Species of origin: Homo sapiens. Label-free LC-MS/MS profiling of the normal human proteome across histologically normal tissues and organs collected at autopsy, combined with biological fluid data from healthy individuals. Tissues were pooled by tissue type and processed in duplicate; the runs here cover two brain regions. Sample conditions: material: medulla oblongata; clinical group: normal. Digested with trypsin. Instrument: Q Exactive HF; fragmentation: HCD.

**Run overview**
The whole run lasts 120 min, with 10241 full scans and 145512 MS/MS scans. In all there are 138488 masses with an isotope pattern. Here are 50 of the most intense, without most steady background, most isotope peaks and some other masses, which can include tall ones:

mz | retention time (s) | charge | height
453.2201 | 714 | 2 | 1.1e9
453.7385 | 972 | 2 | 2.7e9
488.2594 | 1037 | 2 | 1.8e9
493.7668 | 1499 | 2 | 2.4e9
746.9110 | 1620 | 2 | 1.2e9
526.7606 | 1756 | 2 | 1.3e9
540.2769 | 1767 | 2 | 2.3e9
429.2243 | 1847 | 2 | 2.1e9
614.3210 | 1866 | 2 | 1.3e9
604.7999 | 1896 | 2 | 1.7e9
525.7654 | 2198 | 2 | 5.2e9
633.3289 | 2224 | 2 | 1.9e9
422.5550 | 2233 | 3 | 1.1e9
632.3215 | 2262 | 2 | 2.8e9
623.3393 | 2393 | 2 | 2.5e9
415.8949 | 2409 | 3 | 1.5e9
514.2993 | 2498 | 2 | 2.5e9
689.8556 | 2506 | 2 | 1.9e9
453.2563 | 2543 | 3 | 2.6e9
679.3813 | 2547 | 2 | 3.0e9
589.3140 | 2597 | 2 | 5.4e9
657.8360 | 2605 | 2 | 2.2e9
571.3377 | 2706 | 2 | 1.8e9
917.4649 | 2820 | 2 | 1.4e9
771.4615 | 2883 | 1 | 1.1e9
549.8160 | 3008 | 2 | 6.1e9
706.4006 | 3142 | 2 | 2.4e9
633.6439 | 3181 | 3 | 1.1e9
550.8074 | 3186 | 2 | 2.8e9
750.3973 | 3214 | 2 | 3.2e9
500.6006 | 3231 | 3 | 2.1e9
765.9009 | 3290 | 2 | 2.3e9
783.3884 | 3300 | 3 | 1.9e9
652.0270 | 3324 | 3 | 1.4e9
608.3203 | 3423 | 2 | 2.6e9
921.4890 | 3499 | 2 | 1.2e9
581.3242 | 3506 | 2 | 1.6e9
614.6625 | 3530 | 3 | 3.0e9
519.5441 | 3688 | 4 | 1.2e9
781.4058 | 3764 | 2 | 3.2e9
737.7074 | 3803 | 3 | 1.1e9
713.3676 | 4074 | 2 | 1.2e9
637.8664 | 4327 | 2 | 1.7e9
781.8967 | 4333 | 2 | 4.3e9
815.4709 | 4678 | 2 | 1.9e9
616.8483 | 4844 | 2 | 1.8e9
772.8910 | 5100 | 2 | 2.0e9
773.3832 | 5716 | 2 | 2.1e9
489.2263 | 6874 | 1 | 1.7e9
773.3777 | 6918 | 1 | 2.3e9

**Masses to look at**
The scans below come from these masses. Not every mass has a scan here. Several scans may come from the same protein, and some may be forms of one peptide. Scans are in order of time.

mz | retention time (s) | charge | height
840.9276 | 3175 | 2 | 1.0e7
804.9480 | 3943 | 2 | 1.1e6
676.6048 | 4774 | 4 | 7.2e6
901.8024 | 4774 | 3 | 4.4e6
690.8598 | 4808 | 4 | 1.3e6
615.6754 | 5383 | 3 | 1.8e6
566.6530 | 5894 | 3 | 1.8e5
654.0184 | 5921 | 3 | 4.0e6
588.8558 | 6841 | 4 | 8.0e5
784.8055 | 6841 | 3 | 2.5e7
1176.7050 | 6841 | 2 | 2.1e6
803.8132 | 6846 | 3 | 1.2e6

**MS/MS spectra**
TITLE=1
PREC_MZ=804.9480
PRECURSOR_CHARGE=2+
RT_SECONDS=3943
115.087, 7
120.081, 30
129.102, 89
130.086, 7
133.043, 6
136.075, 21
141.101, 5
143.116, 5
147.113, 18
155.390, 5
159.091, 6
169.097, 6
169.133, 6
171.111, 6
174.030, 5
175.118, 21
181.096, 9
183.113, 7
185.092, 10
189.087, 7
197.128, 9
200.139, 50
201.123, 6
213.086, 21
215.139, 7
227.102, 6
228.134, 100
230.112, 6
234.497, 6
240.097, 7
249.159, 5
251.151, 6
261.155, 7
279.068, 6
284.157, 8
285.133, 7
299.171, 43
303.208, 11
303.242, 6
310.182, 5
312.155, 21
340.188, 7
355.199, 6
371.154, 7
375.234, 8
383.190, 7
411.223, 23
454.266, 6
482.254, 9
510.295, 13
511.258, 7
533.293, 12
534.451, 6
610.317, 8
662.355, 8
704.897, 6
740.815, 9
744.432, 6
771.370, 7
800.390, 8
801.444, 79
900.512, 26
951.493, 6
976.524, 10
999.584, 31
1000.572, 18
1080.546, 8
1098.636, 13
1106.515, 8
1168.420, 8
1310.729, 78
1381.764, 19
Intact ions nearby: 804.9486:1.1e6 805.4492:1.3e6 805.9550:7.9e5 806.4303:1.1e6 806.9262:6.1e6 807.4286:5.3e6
Identified fragments:
mz,ion
129.102,a1
141.101,internal AP-CO
169.097,internal AP
169.133,internal VP-CO
175.118,y1
183.113,internal TV-H2O
185.092,internal PD-CO
197.128,internal VP
200.139,a2
201.123,internal TV
213.086,internal PD
215.139,internal TL
228.134,b2
299.171,b3
312.155,internal PDV
375.234,y3
383.190,internal APDV
411.223,internal PDVV
510.295,internal PDVVV
610.317,b6
801.444,y7
900.512,y8
999.584,y9
1310.729,y12
1381.764,y13
Possible identities: {"[Carbamidomethyl]-VAAPDVVVPTLDTVR": "moderate, 70%"}

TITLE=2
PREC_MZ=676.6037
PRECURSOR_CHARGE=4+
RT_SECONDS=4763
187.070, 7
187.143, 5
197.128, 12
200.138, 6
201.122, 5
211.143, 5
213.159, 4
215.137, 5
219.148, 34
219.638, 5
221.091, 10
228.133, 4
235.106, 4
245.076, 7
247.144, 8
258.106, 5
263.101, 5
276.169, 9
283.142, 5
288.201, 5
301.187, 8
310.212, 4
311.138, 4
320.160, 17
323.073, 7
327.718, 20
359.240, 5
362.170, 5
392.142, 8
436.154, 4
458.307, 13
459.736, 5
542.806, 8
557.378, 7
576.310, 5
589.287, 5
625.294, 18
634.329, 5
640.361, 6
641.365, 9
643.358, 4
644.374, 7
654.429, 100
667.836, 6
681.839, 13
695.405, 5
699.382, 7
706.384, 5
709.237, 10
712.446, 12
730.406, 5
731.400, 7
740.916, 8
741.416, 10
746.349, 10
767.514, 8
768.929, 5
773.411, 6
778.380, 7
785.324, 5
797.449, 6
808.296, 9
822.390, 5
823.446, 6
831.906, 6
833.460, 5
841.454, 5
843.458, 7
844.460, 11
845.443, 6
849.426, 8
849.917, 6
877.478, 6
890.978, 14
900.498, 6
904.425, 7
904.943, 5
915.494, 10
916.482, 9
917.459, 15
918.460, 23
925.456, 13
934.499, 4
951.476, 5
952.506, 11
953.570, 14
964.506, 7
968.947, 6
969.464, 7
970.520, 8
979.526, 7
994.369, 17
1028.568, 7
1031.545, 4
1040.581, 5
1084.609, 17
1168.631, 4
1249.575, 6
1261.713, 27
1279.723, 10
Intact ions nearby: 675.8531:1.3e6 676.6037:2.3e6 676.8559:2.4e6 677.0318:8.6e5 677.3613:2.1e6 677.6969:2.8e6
Identified fragments:
mz,ion
258.106,internal AGE
288.201,y2
310.212,internal IPV
327.718,y6²⁺
359.240,y3
458.307,y4
557.378,y5
625.294,b11²⁺
654.429,y6
681.839,b12²⁺
746.349,b13²⁺
767.514,y7
904.425,b17²⁺
953.570,y9
968.947,b18²⁺
1249.575,b11
Possible identities: {"KTFSHELSDFGLESTAGEIPVVAIR": "high, 90%"}

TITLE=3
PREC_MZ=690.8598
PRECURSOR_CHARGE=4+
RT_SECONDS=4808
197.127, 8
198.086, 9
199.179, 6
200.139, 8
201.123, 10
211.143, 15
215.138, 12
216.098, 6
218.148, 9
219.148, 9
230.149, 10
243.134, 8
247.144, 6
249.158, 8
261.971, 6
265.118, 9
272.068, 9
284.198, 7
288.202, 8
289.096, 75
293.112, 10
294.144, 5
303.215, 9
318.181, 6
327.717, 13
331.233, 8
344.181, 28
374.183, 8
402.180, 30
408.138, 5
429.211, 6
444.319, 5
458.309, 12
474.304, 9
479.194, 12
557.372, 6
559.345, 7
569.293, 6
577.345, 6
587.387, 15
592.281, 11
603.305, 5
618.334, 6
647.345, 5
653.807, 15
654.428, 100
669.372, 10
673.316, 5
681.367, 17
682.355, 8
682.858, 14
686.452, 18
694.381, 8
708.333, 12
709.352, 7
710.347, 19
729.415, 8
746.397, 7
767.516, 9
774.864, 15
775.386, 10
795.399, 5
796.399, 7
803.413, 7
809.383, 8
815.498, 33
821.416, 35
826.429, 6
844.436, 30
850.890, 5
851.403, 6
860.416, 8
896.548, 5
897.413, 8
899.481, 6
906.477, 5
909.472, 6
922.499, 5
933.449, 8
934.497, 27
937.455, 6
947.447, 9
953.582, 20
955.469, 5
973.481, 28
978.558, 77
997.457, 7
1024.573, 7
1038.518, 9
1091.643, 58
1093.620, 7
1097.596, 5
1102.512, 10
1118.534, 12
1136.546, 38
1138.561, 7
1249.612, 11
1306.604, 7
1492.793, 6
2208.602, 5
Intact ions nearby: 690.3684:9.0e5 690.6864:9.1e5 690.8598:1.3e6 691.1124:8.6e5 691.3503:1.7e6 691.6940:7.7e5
Compared with scan 2, this peptide measures about 57.02 Da heavier. The peaks in common include that scan's y2, y4, y5, y6, y6²⁺, y7 and y9. Shifted by that mass, divided by the ion's charge: that scan's b11 to 1306.604, b11²⁺ to 653.807, b12²⁺ to 710.347, b13²⁺ to 774.864, b18²⁺ to 997.457.
Identified fragments:
mz,ion
230.149,b2
284.198,internal VAI
288.202,y2
318.181,internal FGL
327.717,y6²⁺
458.309,y4
557.372,y5
653.807,b11²⁺
654.428,y6
710.347,b12²⁺
767.516,y7
774.864,b13²⁺
795.399,y22³⁺
809.383,b14-H2O²⁺
844.436,y23³⁺
896.548,y8
953.582,y9
997.457,b18²⁺
1102.512,b9
1306.604,b11
Possible identities: {"KTFSH[Carbamidomethyl]ELSDFGLESTAGEIPVVAIR": "low, 50%", "KTFSHE[Carbamidomethyl]LSDFGLESTAGEIPVVAIR": "very low, 5%", "KTFSHELSD[Carbamidomethyl]FGLESTAGEIPVVAIR": "very low, 5%"}
Positional isomers that this scan does not fully resolve.

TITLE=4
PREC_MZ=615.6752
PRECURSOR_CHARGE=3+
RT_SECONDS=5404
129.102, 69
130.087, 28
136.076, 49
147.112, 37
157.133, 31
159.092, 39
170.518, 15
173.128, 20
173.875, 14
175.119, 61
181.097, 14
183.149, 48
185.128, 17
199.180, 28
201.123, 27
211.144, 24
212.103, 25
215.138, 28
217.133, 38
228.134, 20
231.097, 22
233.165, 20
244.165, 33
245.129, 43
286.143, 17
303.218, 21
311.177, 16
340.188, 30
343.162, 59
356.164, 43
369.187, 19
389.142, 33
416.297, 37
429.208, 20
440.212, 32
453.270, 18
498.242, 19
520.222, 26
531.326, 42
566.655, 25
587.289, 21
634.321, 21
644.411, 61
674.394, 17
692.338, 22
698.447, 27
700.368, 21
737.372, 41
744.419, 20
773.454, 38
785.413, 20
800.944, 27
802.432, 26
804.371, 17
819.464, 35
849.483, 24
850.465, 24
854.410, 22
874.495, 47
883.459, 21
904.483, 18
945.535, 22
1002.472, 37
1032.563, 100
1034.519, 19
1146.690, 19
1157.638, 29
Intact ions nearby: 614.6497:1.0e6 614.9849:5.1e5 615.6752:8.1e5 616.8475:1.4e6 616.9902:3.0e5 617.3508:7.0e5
Identified fragments:
mz,ion
175.119,y1
217.133,a2
245.129,b2
343.162,internal LND
416.297,y3
440.212,internal PLND
531.326,y4
566.655,y15³⁺
587.289,b5
644.411,y5
700.368,b6
744.419,y13²⁺
773.454,y6
800.944,y14²⁺
849.483,y15²⁺
874.495,y7
883.459,b8-NH3
945.535,y8
1032.563,y9
Possible identities: {"FPLNDLLSATELDKIR": "very high, 99%"}

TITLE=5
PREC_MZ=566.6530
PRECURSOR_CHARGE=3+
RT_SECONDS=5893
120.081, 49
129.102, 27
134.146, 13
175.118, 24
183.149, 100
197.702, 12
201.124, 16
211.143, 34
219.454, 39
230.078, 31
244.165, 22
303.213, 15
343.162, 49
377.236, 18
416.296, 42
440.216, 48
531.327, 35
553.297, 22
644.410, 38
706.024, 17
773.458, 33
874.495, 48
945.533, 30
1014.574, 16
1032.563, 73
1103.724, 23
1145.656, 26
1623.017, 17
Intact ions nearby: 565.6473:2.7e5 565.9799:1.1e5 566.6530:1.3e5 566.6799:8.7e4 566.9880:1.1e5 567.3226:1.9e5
Against scan 4, this peptide measures about 147.07 Da lighter. Shared peaks include that scan's y1, y3, y4, y5, y6, y7, y8 and y9. Moved by the same mass: that scan's b5 to 440.216 (b4 here), b6 to 553.297 (b5 here).
Identified fragments:
mz,ion
175.118,y1
183.149,a2
201.124,internal LS
211.143,b2
230.078,internal ND
343.162,internal LND
416.296,y3
440.216,b4
531.327,y4
553.297,b5
644.410,y5
773.458,y6
874.495,y7
945.533,y8
1032.563,y9
1145.656,y10
Possible identities: {"PLNDLLSATELDKIR": "very high, 99%"}

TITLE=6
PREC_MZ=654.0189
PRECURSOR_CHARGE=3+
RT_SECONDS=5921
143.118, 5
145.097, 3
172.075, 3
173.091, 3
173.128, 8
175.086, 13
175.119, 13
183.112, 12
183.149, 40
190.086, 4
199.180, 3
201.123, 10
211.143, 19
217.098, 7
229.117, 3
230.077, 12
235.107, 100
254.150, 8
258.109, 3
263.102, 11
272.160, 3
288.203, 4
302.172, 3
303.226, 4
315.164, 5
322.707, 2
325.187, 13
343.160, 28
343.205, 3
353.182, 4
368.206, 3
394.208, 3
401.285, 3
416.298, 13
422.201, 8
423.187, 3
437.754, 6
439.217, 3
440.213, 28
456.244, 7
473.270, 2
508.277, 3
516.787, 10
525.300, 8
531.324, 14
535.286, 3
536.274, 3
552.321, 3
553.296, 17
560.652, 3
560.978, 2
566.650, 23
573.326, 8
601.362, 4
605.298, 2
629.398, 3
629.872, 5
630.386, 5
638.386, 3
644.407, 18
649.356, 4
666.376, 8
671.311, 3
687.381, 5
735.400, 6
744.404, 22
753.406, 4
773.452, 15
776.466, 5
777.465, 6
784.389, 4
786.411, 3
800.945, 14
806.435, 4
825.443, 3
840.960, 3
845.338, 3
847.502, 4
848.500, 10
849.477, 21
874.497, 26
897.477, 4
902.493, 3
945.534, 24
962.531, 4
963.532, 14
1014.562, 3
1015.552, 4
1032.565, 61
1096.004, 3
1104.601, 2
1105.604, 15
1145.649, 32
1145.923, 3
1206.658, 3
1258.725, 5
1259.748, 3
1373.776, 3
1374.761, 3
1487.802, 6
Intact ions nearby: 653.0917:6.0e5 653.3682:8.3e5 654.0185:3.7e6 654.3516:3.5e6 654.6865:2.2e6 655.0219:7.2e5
Against scan 4, the neutral mass is about 115.03 Da heavier. Shared peaks include that scan's y6, y7, y8, y9, y13²⁺, y14²⁺, y15²⁺ and y15³⁺.
Identified fragments:
mz,ion
145.097,internal AT-CO
173.091,internal AT
173.128,internal LS-CO
175.119,y1
183.112,internal LS-H2O
183.149,internal PL-CO
201.123,internal LS
211.143,internal PL
229.117,internal DL
230.077,internal ND
235.107,a2
254.150,internal LSA-H2O
263.102,b2
272.160,internal LSA
288.203,y2
322.707,y5²⁺
325.187,internal PLN
343.160,internal LND
416.298,y3
437.754,y7²⁺
440.213,internal PLND
456.244,internal LNDL
473.270,y8²⁺
508.277,y9-NH3²⁺
516.787,y9²⁺
531.324,y4
553.296,internal PLNDL
566.650,y15³⁺
573.326,y10²⁺
629.872,y11²⁺
644.407,y5
666.376,internal PLNDLL
687.381,y12²⁺
735.400,y13-H2O²⁺
744.404,y13²⁺
773.452,y6
800.945,y14²⁺
840.960,y15-NH3²⁺
849.477,y15²⁺
874.497,y7
945.534,y8
1014.562,y9-H2O
1015.552,y9-NH3
1032.565,y9
1145.649,y10
1258.725,y11
1373.776,y12
1487.802,y13
Possible identities: {"DFPLNDLLSATELDKIR": "very high, 99%"}

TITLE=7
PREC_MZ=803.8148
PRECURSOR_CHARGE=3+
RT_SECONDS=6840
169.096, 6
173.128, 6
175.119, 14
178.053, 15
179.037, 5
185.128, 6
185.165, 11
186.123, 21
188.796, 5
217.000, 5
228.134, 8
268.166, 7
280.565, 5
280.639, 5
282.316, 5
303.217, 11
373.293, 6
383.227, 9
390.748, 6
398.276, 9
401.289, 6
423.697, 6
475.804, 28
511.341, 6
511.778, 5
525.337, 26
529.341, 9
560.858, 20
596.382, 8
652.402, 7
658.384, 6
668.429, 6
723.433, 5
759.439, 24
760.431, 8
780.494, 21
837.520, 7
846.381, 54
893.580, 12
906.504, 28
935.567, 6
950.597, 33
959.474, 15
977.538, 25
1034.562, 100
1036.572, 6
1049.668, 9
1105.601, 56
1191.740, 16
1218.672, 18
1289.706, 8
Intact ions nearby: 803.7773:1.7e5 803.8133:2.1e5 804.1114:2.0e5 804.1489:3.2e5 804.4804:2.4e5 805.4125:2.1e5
Identified fragments:
mz,ion
175.119,y1
185.128,internal AI
228.134,internal GVA
383.227,internal PTAI
390.748,b7²⁺
398.276,b3
401.289,y3
475.804,b9²⁺
525.337,b10²⁺
529.341,y4
560.858,b11²⁺
596.382,b5
658.384,y5
759.439,y6
780.494,b7
893.580,b8
906.504,y7
950.597,b9
977.538,y8
1034.562,y9
1049.668,b10
1105.601,y10
1191.740,b12
1218.672,y11
1289.706,y12
Possible identities: {"[Carbamidomethyl]-LVKPTAIIGVAAIAGAFTEQILR": "moderate, 70%"}

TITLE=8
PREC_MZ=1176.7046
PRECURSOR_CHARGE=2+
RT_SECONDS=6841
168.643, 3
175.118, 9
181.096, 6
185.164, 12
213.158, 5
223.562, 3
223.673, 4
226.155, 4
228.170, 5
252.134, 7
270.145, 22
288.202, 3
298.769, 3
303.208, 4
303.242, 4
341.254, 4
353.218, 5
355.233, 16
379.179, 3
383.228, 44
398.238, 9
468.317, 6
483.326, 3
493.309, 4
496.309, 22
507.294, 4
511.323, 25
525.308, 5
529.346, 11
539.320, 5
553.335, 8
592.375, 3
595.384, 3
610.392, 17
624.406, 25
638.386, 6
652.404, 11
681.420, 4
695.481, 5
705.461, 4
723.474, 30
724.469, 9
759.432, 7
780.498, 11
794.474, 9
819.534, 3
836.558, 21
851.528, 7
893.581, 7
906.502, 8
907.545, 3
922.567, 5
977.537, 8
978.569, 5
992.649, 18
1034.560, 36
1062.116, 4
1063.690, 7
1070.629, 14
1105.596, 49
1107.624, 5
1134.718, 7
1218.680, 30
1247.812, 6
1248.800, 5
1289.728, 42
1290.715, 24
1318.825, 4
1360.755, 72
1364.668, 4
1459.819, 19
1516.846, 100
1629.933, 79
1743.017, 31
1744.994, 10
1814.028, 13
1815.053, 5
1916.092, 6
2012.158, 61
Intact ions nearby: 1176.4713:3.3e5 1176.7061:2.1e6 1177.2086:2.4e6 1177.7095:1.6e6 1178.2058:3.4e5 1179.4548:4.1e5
Identified fragments:
mz,ion
175.118,y1
185.164,a2
213.158,b2
226.155,internal KP
228.170,internal VK
252.134,internal PTA-H2O
270.145,internal PTA
288.202,y2
341.254,b3
355.233,internal QIL
383.228,internal PTAI
398.238,internal KPTA
496.309,internal PTAII
529.346,y4
553.335,internal PTAIIG
592.375,b6-H2O
610.392,b6
624.406,b13²⁺
695.481,a7
705.461,b7-H2O
723.474,b7
759.432,y6
819.534,b8-NH3
836.558,b8
893.581,b9
906.502,y7
977.537,y8
992.649,b10
1034.560,y9
1062.116,y21-NH3²⁺
1063.690,b11
1070.629,y21²⁺
1105.596,y10
1134.718,b12
1218.680,y11
1247.812,b13
1289.728,y12
1318.825,b14
1360.755,y13
1459.819,y14
1516.846,y15
1629.933,y16
1743.017,y17
1814.028,y18
2012.158,y20
Possible identities: {"LVKPTAIIGVAAIAGAFTEQILR": "very high, 99%"}

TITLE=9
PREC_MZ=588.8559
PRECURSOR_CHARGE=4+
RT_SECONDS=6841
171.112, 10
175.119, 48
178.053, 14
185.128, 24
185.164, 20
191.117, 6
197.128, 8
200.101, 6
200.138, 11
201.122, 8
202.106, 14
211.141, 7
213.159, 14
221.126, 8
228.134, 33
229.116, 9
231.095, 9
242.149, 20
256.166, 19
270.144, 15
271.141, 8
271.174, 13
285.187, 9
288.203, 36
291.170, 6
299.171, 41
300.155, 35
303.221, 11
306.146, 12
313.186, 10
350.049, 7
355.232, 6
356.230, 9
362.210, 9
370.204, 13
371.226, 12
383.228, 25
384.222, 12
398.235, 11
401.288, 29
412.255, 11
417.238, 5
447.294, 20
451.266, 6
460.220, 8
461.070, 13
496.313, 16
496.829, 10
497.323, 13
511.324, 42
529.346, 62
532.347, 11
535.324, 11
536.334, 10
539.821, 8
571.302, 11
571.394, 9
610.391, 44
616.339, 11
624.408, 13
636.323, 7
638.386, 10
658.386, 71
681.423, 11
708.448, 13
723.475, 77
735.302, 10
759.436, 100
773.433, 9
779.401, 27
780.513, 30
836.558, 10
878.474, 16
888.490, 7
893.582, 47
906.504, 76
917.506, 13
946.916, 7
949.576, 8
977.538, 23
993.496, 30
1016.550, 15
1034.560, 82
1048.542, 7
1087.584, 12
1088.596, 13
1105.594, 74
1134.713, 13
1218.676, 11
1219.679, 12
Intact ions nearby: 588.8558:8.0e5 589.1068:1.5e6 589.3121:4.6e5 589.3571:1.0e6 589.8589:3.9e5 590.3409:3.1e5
Same neutral mass as scan 8, in a different charge state and at about the same time. Shared peaks include that scan's y2, y4, y6, y7, y8, y9, y10 and y11.
Identified fragments:
mz,ion
171.112,internal IG
175.119,y1
185.128,internal AI
185.164,a2
200.101,internal AGA
211.141,b4-NH3²⁺
213.159,b2
228.134,internal GVA
242.149,internal QI
256.166,internal AAI
270.144,internal PTA
271.174,y2-NH3
288.203,y2
299.171,internal GVAA
313.186,internal AIAG
355.232,internal QIL
383.228,internal PTAI
401.288,y3
447.294,b9²⁺
496.313,internal PTAII
496.829,b10²⁺
529.346,y4
532.347,b11²⁺
610.391,b6
624.408,b13²⁺
658.386,y5
723.475,b7
759.436,y6
836.558,b8
888.490,y7-H2O
893.582,b9
906.504,y7
977.538,y8
1016.550,y9-H2O
1034.560,y9
1087.584,y10-H2O
1088.596,y10-H2O M+1
1105.594,y10
1134.713,b12
1218.676,y11
1219.679,y11 M+1
Possible identities: {"LVKPTAIIGVAAIAGAFTEQILR": "very high, 99%"}

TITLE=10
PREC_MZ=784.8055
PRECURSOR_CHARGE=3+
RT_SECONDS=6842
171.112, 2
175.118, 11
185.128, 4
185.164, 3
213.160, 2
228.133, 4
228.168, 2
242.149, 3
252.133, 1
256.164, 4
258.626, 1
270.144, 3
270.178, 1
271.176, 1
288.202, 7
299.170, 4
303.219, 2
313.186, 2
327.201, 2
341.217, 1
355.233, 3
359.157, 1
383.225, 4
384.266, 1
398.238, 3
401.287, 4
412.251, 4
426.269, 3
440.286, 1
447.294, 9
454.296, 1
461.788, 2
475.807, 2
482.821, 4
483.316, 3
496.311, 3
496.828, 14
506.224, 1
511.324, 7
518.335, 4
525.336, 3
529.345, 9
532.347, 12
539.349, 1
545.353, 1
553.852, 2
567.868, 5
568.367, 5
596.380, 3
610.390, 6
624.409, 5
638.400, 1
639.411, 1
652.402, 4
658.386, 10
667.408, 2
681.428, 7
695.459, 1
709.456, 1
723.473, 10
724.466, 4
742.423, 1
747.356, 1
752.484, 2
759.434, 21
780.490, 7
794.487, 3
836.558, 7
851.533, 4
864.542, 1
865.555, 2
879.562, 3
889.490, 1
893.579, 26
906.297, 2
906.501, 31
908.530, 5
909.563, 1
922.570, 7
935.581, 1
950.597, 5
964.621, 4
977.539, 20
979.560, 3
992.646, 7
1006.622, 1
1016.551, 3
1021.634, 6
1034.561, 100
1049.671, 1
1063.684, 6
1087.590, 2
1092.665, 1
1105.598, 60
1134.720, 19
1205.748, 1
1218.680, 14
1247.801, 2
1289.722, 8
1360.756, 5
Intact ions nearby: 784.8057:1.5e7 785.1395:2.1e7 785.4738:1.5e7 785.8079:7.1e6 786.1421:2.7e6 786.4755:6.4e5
Same neutral mass as scan 8, at another charge and at about the same time. Recurring here: that scan's y6, y7, y8, y9, y10, y11, y12 and y13.
Identified fragments:
mz,ion
171.112,internal IG
175.118,y1
185.128,internal AI
185.164,a2
213.160,b2
228.133,internal GVA
228.168,internal VK
242.149,internal QI
252.133,internal PTA-H2O
256.164,internal AAI
270.144,internal PTA
270.178,b5²⁺
271.176,y2-NH3
288.202,y2
299.170,internal GVAA
313.186,internal AIAG
327.201,internal KPT
341.217,internal IGVA
355.233,internal QIL
359.157,internal TEQ
383.225,internal PTAI
398.238,internal KPTA
401.287,y3
426.269,internal VKPT
447.294,b9²⁺
496.311,internal PTAII
496.828,b10²⁺
506.224,internal FTEQ
529.345,y4
532.347,b11²⁺
539.349,b5
567.868,b12²⁺
568.367,b12²⁺ M+1
610.390,b6
624.409,b13²⁺
658.386,y5
723.473,b7
759.434,y6
836.558,b8
893.579,b9
906.501,y7
977.539,y8
992.646,b10
1016.551,y9-H2O
1034.561,y9
1063.684,b11
1087.590,y10-H2O
1105.598,y10
1134.720,b12
1218.680,y11
1247.801,b13
1289.722,y12
1360.756,y13
Possible identities: {"LVKPTAIIGVAAIAGAFTEQILR": "very high, 99%"}

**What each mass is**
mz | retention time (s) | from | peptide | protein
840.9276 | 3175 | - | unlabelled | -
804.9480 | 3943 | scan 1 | [Carbamidomethyl]-VAAPDVVVPTLDTVR (uncertain) | DYNC1H1, if the peptide is right
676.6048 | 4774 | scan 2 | KTFSHELSDFGLESTAGEIPVVAIR | PDIA3
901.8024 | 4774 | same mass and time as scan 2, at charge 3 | KTFSHELSDFGLESTAGEIPVVAIR | PDIA3
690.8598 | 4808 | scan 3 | KTFSH[Carbamidomethyl]ELSDFGLESTAGEIPVVAIR (uncertain) | PDIA3, if the peptide is right
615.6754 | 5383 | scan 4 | FPLNDLLSATELDKIR | DYNC1H1
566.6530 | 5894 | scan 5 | PLNDLLSATELDKIR | DYNC1H1
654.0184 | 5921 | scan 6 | DFPLNDLLSATELDKIR | DYNC1H1
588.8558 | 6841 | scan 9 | LVKPTAIIGVAAIAGAFTEQILR | ME3
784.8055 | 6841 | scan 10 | LVKPTAIIGVAAIAGAFTEQILR | ME3
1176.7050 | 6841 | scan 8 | LVKPTAIIGVAAIAGAFTEQILR | ME3
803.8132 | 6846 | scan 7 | [Carbamidomethyl]-LVKPTAIIGVAAIAGAFTEQILR (uncertain) | ME3, if the peptide is right

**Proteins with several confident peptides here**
- Scans 4, 5 and 6: 3 peptides of Cytoplasmic dynein 1 heavy chain 1 (DYNC1H1, Q14204). These scans cover residues 338-354 of its 4646 residues. Scan 1 may belong here too.